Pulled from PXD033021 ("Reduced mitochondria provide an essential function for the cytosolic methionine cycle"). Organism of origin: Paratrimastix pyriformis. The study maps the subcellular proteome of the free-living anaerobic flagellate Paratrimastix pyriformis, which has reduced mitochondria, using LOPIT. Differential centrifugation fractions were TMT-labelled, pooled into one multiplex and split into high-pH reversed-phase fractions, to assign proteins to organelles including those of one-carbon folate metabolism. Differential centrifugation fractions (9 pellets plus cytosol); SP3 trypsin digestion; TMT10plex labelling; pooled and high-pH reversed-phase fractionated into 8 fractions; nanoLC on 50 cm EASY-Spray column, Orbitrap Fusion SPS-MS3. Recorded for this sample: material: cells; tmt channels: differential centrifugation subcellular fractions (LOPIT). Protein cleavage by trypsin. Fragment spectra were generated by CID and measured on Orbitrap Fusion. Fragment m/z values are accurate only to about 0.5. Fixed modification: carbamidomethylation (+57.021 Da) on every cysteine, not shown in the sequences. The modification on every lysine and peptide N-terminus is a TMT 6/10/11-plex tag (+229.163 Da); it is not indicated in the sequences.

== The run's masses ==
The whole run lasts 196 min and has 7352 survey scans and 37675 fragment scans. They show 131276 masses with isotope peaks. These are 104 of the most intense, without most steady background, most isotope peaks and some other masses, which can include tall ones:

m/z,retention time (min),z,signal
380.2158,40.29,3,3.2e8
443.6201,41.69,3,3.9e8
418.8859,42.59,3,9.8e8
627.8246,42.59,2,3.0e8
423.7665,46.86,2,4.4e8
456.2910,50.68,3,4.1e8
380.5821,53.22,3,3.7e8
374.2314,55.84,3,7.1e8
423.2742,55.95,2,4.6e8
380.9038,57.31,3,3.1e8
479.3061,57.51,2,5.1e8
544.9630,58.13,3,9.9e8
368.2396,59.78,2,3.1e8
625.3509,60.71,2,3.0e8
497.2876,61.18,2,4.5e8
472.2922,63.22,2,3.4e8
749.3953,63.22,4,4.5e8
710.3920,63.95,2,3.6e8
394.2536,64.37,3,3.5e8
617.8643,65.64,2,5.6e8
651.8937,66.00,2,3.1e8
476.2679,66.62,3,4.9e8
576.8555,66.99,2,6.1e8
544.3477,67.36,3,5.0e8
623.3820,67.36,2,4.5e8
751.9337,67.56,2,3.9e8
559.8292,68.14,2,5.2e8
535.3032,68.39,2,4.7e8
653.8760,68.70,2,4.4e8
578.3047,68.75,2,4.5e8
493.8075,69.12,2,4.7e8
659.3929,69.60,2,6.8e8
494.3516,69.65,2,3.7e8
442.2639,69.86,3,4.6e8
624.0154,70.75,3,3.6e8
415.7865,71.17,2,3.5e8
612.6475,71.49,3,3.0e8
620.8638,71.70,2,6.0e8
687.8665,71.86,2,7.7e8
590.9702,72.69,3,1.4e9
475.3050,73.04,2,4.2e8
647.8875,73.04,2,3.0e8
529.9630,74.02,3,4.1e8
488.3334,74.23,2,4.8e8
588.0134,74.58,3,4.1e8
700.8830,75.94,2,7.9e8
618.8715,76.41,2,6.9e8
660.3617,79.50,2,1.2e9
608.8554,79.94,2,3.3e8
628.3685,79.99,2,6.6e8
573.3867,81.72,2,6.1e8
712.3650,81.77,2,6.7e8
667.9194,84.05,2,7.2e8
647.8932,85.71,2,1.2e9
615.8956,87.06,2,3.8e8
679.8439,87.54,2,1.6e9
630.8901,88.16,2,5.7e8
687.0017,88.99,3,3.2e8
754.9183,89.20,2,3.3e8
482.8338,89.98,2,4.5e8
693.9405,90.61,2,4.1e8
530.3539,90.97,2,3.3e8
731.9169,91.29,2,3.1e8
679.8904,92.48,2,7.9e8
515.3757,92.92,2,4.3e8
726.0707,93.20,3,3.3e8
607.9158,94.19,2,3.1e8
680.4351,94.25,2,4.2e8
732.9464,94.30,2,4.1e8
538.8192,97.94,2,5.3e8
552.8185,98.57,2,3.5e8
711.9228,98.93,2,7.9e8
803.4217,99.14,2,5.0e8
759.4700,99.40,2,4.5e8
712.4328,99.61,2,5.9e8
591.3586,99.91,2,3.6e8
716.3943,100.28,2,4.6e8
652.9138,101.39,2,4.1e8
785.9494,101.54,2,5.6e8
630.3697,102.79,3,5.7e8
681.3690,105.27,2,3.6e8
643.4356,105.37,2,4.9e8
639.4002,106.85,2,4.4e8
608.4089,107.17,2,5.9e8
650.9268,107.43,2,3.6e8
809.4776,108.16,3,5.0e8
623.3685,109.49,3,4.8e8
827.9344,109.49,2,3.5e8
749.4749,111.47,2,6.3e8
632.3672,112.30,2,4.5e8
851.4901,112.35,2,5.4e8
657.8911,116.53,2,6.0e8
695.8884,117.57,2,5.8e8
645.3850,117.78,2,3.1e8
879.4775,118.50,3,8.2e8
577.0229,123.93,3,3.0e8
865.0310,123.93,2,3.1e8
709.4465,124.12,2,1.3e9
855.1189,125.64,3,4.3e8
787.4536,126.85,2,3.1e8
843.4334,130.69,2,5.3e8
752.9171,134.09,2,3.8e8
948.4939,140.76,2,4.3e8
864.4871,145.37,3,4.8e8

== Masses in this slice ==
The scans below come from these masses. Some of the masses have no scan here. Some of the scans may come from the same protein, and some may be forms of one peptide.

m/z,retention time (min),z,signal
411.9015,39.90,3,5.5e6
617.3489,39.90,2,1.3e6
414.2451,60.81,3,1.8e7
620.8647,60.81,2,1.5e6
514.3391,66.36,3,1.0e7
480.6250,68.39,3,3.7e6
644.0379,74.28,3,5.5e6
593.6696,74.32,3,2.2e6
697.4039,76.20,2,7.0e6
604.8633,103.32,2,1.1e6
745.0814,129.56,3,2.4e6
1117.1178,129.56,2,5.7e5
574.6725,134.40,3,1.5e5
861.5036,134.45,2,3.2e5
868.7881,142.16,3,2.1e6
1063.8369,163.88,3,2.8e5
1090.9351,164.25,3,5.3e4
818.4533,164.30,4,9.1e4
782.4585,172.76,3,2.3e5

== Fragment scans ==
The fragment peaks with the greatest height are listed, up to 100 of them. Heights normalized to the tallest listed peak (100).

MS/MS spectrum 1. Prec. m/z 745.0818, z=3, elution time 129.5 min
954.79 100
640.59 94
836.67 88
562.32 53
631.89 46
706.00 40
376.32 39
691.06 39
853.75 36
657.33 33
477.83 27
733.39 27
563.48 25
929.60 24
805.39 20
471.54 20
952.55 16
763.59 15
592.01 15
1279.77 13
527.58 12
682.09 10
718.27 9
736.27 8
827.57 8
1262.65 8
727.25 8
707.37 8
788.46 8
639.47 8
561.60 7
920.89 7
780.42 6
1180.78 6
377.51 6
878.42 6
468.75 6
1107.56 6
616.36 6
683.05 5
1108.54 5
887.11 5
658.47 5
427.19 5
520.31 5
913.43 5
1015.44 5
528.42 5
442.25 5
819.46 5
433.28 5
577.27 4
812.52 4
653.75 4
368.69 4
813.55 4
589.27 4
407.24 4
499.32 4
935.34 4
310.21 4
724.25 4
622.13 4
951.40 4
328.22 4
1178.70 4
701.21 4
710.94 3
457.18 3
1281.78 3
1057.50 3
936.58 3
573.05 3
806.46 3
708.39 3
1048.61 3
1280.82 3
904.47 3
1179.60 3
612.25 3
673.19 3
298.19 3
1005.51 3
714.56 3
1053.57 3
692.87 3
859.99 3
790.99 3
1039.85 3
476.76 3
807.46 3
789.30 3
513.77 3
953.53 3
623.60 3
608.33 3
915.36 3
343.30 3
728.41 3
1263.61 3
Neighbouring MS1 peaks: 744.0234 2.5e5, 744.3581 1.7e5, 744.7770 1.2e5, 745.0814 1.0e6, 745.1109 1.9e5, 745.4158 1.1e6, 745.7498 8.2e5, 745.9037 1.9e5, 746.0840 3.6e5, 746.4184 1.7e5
Sequence: LVGGTPVTPETFNEWK - 99%
Ion assignments: 376.32 y(1) | 562.32 y(2) | 805.39 y(4) | 952.55 y(5) | 1053.57 y(6) | 527.58 y(6)²⁺ | 592.01 y(7)²⁺ | 1279.77 y(8) | 640.59 y(8)²⁺ | 691.06 y(9)²⁺ | 343.30 b(1) | 442.25 b(2) | 499.32 b(3) | 657.33 b(5) | 853.75 b(7) | 954.79 b(8) | 477.83 b(8)²⁺ | 1180.78 b(10) | 1281.78 b(11) | 836.67 b(14)²⁺ | 929.60 b(15)²⁺ | 1262.65 y(8)-NH3 | 682.09 y(9)-H2O²⁺ | 639.47 b(5)-H2O | 706.00 b(12)-H2O²⁺ | 827.57 b(14)-H2O²⁺ | 471.54 a(3) | 377.51 y(1)+i | 563.48 y(2)+i | 658.47 b(5)+i | 806.46 y(4)+i | 953.53 y(5)+i | 1263.61 y(8)-NH3+i | 1280.82 y(8)+i

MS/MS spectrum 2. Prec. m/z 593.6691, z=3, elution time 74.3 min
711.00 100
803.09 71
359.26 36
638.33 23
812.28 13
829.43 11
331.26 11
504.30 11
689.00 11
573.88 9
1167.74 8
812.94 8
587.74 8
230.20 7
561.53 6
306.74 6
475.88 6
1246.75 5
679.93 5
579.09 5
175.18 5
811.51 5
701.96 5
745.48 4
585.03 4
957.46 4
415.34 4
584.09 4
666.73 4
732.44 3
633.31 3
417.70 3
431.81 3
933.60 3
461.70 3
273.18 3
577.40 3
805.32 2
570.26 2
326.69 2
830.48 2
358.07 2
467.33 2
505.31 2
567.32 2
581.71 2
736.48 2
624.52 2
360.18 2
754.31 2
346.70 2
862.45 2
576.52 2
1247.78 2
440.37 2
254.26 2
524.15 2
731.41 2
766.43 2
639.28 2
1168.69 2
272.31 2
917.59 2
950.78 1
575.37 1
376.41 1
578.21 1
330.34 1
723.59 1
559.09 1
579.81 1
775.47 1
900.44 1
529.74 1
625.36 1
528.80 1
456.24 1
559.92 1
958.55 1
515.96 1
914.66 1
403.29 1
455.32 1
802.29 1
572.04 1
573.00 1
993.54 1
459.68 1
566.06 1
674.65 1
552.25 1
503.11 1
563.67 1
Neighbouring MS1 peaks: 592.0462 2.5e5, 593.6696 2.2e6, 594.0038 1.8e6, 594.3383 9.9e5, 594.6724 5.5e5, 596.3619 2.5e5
Sequence: EPRPLGAPVETLDR - 99%
Ion assignments: 175.18 y(1) | 504.30 y(4) | 633.31 y(5) | 732.44 y(6) | 829.43 y(7) | 415.34 y(7)²⁺ | 957.46 y(9) | 1167.74 y(11) | 711.00 y(13)²⁺ | 359.26 b(1) | 306.74 b(3)²⁺ | 475.88 b(7)²⁺ | 573.88 b(9)²⁺ | 638.33 b(10)²⁺ | 689.00 b(11)²⁺ | 745.48 b(12)²⁺ | 803.09 b(13)²⁺ | 273.18 y(2)-NH3 | 811.51 y(7)-H2O | 701.96 y(13)-H2O²⁺ | 933.60 b(7)-NH3 | 679.93 b(11)-H2O²⁺ | 736.48 b(12)-H2O²⁺ | 331.26 a(1) | 360.18 b(1)+i | 505.31 y(4)+i | 830.48 y(7)+i | 958.55 y(9)+i | 1168.69 y(11)+i

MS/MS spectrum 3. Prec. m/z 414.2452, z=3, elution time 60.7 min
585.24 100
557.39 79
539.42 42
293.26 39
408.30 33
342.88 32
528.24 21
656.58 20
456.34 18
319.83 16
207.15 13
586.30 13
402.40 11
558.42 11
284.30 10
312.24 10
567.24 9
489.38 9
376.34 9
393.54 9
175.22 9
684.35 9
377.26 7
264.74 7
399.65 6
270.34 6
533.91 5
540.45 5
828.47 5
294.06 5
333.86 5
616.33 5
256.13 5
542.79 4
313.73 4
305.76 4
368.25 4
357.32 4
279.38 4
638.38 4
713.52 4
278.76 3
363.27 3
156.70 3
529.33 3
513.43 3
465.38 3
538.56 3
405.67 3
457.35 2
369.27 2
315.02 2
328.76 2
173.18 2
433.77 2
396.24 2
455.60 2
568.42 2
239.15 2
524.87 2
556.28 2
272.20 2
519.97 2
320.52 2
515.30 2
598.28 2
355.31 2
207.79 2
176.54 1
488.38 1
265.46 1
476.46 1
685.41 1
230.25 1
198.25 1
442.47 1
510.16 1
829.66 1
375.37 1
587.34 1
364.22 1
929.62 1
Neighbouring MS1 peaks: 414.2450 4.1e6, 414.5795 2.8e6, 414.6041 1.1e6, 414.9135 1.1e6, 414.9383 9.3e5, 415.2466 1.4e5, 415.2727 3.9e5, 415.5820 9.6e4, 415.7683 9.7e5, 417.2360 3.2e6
Sequence: ILTVGDTHR - 99%
Ion assignments: 175.22 y(1) | 312.24 y(2) | 207.15 y(3)²⁺ | 528.24 y(4) | 264.74 y(4)²⁺ | 585.24 y(5) | 293.26 y(5)²⁺ | 684.35 y(6) | 342.88 y(6)²⁺ | 393.54 y(7)²⁺ | 456.34 b(2) | 557.39 b(3) | 656.58 b(4) | 328.76 b(4)²⁺ | 713.52 b(5) | 357.32 b(5)²⁺ | 828.47 b(6) | 465.38 b(7)²⁺ | 533.91 b(8)²⁺ | 396.24 y(3)-NH3 | 567.24 y(5)-H2O | 284.30 y(5)-H2O²⁺ | 539.42 b(3)-H2O | 319.83 b(4)-H2O²⁺ | 408.30 parent-H2O³⁺ | 457.35 b(2)+i | 540.45 b(3)-H2O+i | 558.42 b(3)+i | 568.42 y(5)-H2O+i | 586.30 y(5)+i | 685.41 y(6)+i | 829.66 b(6)+i

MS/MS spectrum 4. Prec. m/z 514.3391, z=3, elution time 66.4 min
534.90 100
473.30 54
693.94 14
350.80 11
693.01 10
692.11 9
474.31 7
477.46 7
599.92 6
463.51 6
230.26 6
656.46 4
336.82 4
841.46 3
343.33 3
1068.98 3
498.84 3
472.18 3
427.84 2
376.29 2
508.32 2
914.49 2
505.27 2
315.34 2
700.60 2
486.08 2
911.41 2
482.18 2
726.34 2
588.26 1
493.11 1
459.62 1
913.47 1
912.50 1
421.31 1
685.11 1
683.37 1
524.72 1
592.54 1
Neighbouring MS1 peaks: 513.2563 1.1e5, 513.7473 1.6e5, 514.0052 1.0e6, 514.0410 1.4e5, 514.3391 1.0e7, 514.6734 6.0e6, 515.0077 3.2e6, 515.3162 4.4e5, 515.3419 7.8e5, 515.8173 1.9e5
Sequence: IKPGVDPK - 99%
Ion assignments: 376.29 y(1) | 473.30 y(2) | 841.46 y(6) | 599.92 y(7)²⁺ | 343.33 b(1) | 350.80 b(2)²⁺ | 427.84 b(4)²⁺ | 477.46 b(5)²⁺ | 534.90 b(6)²⁺ | 474.31 y(2)+i

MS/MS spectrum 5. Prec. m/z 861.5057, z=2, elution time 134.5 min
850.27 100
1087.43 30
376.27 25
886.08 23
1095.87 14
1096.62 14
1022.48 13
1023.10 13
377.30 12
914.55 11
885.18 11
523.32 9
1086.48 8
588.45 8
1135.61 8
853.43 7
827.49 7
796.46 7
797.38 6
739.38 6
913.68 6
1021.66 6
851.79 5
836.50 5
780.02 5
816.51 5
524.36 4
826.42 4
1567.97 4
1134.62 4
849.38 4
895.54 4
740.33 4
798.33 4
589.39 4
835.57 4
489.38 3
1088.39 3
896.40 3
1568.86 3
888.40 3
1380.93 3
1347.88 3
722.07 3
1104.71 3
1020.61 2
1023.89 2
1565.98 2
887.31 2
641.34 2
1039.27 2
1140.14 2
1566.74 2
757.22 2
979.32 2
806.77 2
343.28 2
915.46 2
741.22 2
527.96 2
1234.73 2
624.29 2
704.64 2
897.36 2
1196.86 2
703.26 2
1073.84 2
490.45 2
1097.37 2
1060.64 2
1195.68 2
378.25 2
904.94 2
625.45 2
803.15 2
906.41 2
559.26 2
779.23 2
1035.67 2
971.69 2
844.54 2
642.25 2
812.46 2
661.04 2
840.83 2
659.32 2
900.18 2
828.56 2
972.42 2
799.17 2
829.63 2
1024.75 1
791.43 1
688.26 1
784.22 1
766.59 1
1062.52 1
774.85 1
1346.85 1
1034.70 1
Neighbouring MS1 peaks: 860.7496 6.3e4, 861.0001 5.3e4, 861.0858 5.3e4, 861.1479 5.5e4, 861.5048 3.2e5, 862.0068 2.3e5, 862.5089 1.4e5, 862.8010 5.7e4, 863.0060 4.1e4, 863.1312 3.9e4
Sequence: LANCFALDVLK - 90%
Ion assignments: 376.27 y(1) | 489.38 y(2) | 588.45 y(3) | 816.51 y(5) | 343.28 b(1) | 835.57 b(5) | 1134.62 b(8) | 888.40 b(6)-H2O | 589.39 y(3)+i

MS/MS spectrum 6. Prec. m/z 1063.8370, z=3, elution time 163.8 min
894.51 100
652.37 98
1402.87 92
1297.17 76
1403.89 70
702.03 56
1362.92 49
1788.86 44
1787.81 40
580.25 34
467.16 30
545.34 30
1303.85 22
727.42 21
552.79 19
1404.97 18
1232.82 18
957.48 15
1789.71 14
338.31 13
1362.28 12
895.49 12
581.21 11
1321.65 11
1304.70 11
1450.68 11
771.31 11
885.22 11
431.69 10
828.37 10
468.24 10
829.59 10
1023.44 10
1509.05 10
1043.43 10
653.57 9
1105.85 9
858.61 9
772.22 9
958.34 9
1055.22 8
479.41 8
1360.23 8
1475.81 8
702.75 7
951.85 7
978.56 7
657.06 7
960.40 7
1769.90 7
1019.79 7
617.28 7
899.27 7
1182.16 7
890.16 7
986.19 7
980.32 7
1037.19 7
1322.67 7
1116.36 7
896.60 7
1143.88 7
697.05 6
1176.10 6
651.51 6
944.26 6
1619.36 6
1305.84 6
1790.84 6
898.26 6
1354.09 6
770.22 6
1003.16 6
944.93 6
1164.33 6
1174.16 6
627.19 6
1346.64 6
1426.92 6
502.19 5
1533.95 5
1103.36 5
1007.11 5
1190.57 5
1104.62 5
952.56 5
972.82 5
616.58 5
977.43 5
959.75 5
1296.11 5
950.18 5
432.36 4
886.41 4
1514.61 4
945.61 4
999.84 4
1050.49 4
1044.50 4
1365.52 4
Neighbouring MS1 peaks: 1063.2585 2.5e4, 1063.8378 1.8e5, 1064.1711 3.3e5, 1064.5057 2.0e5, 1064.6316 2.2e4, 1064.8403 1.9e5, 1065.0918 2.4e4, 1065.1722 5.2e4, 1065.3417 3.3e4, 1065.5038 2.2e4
Sequence: MALPEWFQAVPSEDSEDEATFIEYR - 99%
Ion assignments: 338.31 y(2) | 467.16 y(3) | 580.25 y(4) | 727.42 y(5) | 828.37 y(6) | 1787.81 y(15) | 894.51 y(15)²⁺ | 1043.43 y(18)²⁺ | 432.36 b(2) | 545.34 b(3) | 771.31 b(5) | 957.48 b(6) | 1104.62 b(7) | 552.79 b(7)²⁺ | 1232.82 b(8) | 1303.85 b(9) | 652.37 b(9)²⁺ | 1402.87 b(10) | 702.03 b(10)²⁺ | 858.61 b(13)²⁺ | 959.75 b(15)²⁺ | 1362.28 b(22)²⁺ | 1426.92 b(23)²⁺ | 468.24 y(3)+i | 581.21 y(4)+i | 958.34 b(6)+i | 1304.70 b(9)+i | 1403.89 b(10)+i | 1788.86 y(15)+i

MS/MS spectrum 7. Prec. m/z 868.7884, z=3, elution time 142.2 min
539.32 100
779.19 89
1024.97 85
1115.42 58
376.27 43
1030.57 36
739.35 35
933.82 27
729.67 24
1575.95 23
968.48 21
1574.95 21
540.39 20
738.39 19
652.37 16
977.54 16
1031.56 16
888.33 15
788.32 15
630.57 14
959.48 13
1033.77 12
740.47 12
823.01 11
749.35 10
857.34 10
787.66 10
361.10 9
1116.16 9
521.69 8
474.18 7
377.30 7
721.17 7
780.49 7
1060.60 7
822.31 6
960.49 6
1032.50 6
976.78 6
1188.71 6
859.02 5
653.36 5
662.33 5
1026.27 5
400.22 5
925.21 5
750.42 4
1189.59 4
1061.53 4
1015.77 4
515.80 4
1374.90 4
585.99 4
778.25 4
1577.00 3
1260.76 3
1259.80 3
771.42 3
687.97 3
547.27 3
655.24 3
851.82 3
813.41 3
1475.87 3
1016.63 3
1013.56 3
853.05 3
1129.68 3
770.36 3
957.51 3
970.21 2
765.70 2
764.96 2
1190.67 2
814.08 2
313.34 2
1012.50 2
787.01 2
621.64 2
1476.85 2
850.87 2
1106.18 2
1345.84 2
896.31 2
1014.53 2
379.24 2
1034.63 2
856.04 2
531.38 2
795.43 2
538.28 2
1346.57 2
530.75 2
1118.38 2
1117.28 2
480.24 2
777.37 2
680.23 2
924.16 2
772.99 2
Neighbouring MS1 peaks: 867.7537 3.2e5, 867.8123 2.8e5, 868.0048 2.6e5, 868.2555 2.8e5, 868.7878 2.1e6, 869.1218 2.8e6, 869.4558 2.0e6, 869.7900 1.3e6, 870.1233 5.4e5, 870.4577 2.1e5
Sequence: AVFDSPLTQADTVCMSLYK - 99%
Ion assignments: 376.27 y(1) | 539.32 y(2) | 652.37 y(3) | 739.35 y(4) | 1030.57 y(6) | 515.80 y(6)²⁺ | 1129.68 y(7) | 400.22 b(2) | 547.27 b(3) | 662.33 b(4) | 749.35 b(5) | 959.48 b(7) | 1060.60 b(8) | 1188.71 b(9) | 1259.80 b(10) | 630.57 b(10)²⁺ | 687.97 b(11)²⁺ | 1475.87 b(12) | 738.39 b(12)²⁺ | 788.32 b(13)²⁺ | 933.82 b(15)²⁺ | 1033.77 b(17)²⁺ | 1115.42 b(18)²⁺ | 1012.50 y(6)-H2O | 779.19 b(13)-H2O²⁺ | 1024.97 b(17)-H2O²⁺ | 377.30 y(1)+i | 540.39 y(2)+i | 653.36 y(3)+i | 740.47 y(4)+i | 750.42 b(5)+i | 960.49 b(7)+i | 1031.56 y(6)+i | 1061.53 b(8)+i | 1189.59 b(9)+i | 1476.85 b(12)+i

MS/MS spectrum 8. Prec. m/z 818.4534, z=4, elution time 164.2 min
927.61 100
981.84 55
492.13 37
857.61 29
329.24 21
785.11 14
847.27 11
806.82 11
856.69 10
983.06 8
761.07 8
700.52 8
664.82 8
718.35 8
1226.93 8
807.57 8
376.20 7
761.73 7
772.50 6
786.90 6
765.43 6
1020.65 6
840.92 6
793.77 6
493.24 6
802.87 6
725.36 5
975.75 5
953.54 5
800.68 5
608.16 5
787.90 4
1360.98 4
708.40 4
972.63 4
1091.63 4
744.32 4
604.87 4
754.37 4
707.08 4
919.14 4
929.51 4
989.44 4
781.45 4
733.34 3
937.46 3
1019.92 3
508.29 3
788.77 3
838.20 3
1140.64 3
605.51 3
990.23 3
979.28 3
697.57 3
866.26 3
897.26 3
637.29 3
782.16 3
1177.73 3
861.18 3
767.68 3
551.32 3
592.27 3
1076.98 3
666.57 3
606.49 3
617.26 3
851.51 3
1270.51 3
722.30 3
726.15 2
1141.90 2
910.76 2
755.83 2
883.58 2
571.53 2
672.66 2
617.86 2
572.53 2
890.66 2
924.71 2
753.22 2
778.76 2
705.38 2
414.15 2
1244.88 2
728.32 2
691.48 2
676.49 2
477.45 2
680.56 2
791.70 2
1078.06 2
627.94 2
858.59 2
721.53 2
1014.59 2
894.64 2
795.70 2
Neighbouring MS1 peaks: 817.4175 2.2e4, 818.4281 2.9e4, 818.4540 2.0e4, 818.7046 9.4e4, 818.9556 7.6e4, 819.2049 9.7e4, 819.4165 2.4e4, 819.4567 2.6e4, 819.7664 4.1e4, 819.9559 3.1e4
Sequence: NFMVPVGGAIIASARPEVIEAVSQLYPGR - 85%
Ion assignments: 329.24 y(3) | 492.13 y(4) | 733.34 y(6) | 721.53 b(4) | 857.61 y(15)²⁺ or b(15)²⁺ | 927.61 y(27)³⁺ or y(17)-H2O²⁺ | 493.24 y(4)+i

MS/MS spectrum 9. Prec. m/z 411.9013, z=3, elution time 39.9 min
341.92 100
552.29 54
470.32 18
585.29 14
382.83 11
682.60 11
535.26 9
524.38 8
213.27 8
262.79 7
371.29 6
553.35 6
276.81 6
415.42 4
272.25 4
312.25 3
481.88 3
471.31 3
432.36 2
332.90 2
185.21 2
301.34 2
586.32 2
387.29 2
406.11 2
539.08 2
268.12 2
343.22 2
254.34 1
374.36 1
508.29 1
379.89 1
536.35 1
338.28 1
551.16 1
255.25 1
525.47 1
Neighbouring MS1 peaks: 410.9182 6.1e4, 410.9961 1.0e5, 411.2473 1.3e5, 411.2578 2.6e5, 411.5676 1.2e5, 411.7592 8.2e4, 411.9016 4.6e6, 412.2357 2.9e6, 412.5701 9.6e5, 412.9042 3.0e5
Sequence: ANHPDVVPR - 99%
Ion assignments: 272.25 y(2) | 371.29 y(3) | 470.32 y(4) | 585.29 y(5) | 682.60 y(6) | 341.92 y(6)²⁺ | 301.34 b(1) | 415.42 b(2) | 552.29 b(3) | 276.81 b(3)²⁺ | 382.83 b(5)²⁺ | 432.36 b(6)²⁺ | 481.88 b(7)²⁺ | 535.26 b(3)-NH3 | 387.29 a(2) | 524.38 a(3) | 471.31 y(4)+i | 536.35 b(3)-NH3+i | 553.35 b(3)+i | 586.32 y(5)+i

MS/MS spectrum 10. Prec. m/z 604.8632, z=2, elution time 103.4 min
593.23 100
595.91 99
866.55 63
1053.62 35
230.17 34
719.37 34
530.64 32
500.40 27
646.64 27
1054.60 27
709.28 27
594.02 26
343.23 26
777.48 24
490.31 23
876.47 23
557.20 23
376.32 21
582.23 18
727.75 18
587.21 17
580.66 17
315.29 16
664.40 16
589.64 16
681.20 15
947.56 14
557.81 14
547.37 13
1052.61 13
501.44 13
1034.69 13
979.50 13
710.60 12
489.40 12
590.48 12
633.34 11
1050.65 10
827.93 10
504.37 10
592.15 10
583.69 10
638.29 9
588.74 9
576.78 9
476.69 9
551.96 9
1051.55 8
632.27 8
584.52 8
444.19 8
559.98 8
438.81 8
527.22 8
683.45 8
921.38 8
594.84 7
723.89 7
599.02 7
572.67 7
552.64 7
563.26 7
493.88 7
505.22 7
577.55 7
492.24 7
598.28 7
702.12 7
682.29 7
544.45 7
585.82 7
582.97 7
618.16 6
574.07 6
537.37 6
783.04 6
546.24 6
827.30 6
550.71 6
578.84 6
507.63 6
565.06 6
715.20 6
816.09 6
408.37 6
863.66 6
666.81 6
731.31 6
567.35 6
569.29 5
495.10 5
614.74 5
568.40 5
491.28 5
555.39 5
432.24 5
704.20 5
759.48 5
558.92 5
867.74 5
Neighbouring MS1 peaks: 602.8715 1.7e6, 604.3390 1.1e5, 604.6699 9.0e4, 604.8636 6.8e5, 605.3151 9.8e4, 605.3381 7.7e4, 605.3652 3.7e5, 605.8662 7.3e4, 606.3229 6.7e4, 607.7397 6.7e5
Sequence: IFSSIVASR - 98%
Ion assignments: 432.24 y(4) | 632.27 y(6) | 719.37 y(7) | 866.55 y(8) | 343.23 b(1) | 490.31 b(2) | 664.40 b(4) | 777.48 b(5) | 876.47 b(6) | 947.56 b(7) | 1034.69 b(8) | 527.22 y(5)-H2O | 759.48 b(5)-H2O | 315.29 a(1) | 595.91 parent-H2O²⁺ | 491.28 b(2)+i | 867.74 y(8)+i

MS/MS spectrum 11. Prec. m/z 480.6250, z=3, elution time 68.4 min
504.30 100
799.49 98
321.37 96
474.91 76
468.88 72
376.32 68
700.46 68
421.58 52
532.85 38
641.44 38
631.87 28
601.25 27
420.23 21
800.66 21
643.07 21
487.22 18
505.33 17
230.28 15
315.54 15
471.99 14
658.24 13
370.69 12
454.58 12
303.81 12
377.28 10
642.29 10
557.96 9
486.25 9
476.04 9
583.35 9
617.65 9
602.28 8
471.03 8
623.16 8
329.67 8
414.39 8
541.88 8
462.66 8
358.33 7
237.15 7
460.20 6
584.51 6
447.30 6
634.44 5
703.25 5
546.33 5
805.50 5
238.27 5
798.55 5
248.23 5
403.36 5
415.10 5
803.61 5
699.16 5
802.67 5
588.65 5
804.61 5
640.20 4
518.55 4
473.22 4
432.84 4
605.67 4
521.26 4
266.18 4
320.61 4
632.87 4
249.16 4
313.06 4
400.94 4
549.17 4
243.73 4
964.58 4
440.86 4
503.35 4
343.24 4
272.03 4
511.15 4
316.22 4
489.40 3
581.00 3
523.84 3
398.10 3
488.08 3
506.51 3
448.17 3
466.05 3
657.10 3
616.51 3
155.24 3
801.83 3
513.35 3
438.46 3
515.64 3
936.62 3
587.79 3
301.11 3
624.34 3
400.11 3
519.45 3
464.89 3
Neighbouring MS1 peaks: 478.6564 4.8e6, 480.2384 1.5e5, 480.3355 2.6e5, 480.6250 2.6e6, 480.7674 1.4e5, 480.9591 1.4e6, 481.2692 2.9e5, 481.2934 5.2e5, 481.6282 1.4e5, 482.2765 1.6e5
Sequence: LEEVVHQK - 99%
Ion assignments: 376.32 y(1) | 504.30 y(2) | 641.44 y(3) | 321.37 y(3)²⁺ | 370.69 y(4)²⁺ | 420.23 y(5)²⁺ | 343.24 b(1) | 601.25 b(3) | 700.46 b(4) | 799.49 b(5) | 936.62 b(6) | 468.88 b(6)²⁺ | 532.85 b(7)²⁺ | 486.25 y(2)-H2O | 487.22 y(2)-NH3 | 583.35 b(3)-H2O | 474.91 parent-H2O³⁺ | 377.28 y(1)+i | 488.08 y(2)-NH3+i | 505.33 y(2)+i | 602.28 b(3)+i | 642.29 y(3)+i | 800.66 b(5)+i

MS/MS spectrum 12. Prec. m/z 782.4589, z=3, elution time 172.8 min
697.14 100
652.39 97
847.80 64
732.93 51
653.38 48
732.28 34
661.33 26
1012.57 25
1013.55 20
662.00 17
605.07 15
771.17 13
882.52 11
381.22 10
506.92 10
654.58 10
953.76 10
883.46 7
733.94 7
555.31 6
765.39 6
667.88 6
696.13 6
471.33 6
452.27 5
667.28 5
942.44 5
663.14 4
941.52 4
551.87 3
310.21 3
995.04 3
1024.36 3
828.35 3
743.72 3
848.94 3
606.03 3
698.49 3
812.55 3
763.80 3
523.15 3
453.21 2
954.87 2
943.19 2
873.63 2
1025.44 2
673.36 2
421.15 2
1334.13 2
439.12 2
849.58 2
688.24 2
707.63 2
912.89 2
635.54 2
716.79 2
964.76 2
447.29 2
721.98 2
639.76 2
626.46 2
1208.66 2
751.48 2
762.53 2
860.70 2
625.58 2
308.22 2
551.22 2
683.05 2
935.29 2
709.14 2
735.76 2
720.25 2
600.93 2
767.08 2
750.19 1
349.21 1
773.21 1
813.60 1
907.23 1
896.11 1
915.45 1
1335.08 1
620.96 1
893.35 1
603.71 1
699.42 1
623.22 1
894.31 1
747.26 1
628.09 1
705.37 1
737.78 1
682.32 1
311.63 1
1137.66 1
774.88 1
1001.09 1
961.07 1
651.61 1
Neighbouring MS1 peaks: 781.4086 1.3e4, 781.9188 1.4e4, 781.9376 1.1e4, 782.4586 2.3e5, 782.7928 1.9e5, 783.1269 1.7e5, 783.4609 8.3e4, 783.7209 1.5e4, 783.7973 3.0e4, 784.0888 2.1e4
Sequence: QAQAEALAPVLAAVMPPLLGR - 98%
Ion assignments: 652.39 y(6) | 882.52 y(8) | 953.76 y(9) | 828.35 b(6) | 941.52 b(7) | 1012.57 b(8) | 506.92 b(8)²⁺ | 605.07 b(10)²⁺ | 661.33 b(11)²⁺ | 697.14 b(12)²⁺ | 732.28 b(13)²⁺ | 847.80 b(15)²⁺ | 765.39 y(7)-H2O | 653.38 y(6)+i | 883.46 y(8)+i | 954.87 y(9)+i | 1013.55 b(8)+i

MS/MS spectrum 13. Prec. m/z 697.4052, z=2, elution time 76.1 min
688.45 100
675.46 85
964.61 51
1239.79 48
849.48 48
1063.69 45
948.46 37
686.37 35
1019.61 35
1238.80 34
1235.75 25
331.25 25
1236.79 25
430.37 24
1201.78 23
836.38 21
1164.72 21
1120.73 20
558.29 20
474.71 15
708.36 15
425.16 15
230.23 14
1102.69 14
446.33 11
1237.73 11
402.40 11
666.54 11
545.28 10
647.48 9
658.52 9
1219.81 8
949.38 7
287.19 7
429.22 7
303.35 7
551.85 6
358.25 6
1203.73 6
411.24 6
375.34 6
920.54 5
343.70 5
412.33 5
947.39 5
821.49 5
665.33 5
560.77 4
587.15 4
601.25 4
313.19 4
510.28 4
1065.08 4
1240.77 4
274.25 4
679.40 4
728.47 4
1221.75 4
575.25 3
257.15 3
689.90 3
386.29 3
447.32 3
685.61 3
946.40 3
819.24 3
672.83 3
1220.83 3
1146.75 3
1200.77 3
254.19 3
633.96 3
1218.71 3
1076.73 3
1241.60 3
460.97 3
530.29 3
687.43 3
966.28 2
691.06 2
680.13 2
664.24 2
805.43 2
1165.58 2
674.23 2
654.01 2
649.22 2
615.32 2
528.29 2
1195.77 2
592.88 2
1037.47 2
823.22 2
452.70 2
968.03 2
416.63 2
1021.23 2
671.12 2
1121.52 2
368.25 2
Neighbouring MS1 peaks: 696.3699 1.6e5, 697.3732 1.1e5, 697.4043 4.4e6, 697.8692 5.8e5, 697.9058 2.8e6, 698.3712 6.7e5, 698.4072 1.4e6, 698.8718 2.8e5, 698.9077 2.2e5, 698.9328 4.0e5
Sequence: TVQQYVATVR - 99%
Ion assignments: 274.25 y(2) | 375.34 y(3) | 446.33 y(4) | 545.28 y(5) | 708.36 y(6) | 836.38 y(7) | 964.61 y(8) | 1063.69 y(9) | 331.25 b(1) | 430.37 b(2) | 558.29 b(3) | 686.37 b(4) | 849.48 b(5) | 948.46 b(6) | 1019.61 b(7) | 1120.73 b(8) | 1219.81 b(9) | 257.15 y(2)-NH3 | 358.25 y(3)-NH3 | 1102.69 b(8)-H2O | 1201.78 b(9)-H2O | 303.35 a(1) | 402.40 a(2) | 530.29 a(3) | 658.52 a(4) | 688.45 parent-H2O²⁺ | 447.32 y(4)+i | 687.43 b(4)+i | 949.38 b(6)+i | 1220.83 b(9)+i

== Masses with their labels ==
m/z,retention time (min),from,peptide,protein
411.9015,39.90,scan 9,ANHPDVVPR,Phosphorylase superfamily protein (A0ABQ8UQ64)
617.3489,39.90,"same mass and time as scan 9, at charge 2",ANHPDVVPR,Phosphorylase superfamily protein (A0ABQ8UQ64)
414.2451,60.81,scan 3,ILTVGDTHR,Phosphorylase superfamily protein (A0ABQ8UQ64)
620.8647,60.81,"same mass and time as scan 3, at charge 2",ILTVGDTHR,Phosphorylase superfamily protein (A0ABQ8UQ64)
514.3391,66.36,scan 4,IKPGVDPK,Translation machinery-associated protein 46 (A0ABQ8UT89)
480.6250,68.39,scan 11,LEEVVHQK,Translation machinery-associated protein 46 (A0ABQ8UT89)
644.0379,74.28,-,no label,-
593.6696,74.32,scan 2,EPRPLGAPVETLDR,Pre-rRNA-processing protein TSR1 (A0ABQ8UDH2)
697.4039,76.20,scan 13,TVQQYVATVR,Translation machinery-associated protein 46 (A0ABQ8UT89)
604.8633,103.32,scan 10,IFSSIVASR,O-phosphoseryl-tRNA(Sec) selenium transferase (A0ABQ8U7Y9)
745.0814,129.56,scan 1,LVGGTPVTPETFNEWK,Translation machinery-associated protein 46 (A0ABQ8UT89)
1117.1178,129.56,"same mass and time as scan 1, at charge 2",LVGGTPVTPETFNEWK,Translation machinery-associated protein 46 (A0ABQ8UT89)
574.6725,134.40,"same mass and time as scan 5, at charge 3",LANCFALDVLK,O-phosphoseryl-tRNA(Sec) selenium transferase (A0ABQ8U7Y9)
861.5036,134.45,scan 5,LANCFALDVLK,O-phosphoseryl-tRNA(Sec) selenium transferase (A0ABQ8U7Y9)
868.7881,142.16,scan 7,AVFDSPLTQADTVCMSLYK,Pre-rRNA-processing protein TSR1 (A0ABQ8UDH2)
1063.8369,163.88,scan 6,MALPEWFQAVPSEDSEDEATFIEYR,Exportin-T (A0ABQ8UUZ4)
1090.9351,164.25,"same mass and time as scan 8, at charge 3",NFMVPVGGAIIASARPEVIEAVSQLYPGR,O-phosphoseryl-tRNA(Sec) selenium transferase (A0ABQ8U7Y9)
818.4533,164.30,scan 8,NFMVPVGGAIIASARPEVIEAVSQLYPGR,O-phosphoseryl-tRNA(Sec) selenium transferase (A0ABQ8U7Y9)
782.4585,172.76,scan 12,QAQAEALAPVLAAVMPPLLGR,Exportin-T (A0ABQ8UUZ4)

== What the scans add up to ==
- Scans 1, 4, 11 and 13: 4 peptides of Translation machinery-associated protein 46 (PAPYR_2783, A0ABQ8UT89). These scans cover residues 38-47, 93-100, 156-163 and 241-256 of its 359 residues.
- Scans 2 and 7: 2 peptides of Pre-rRNA-processing protein TSR1 (PAPYR_7241, A0ABQ8UDH2). These scans cover residues 40-53 and 571-589 of its 648 residues.
- Scans 3 and 9: 2 peptides of Phosphorylase superfamily protein (PAPYR_2358, A0ABQ8UQ64). These scans cover residues 32-40 and 168-176 of its 299 residues.
- Scans 5, 8 and 10: 3 peptides of O-phosphoseryl-tRNA(Sec) selenium transferase (PAPYR_10362, A0ABQ8U7Y9). These scans cover residues 79-87, 117-127 and 286-314 of its 553 residues.
- Scans 6 and 12: 2 peptides of Exportin-T (PAPYR_692, A0ABQ8UUZ4). These scans cover residues 223-247 and 659-679 of its 887 residues.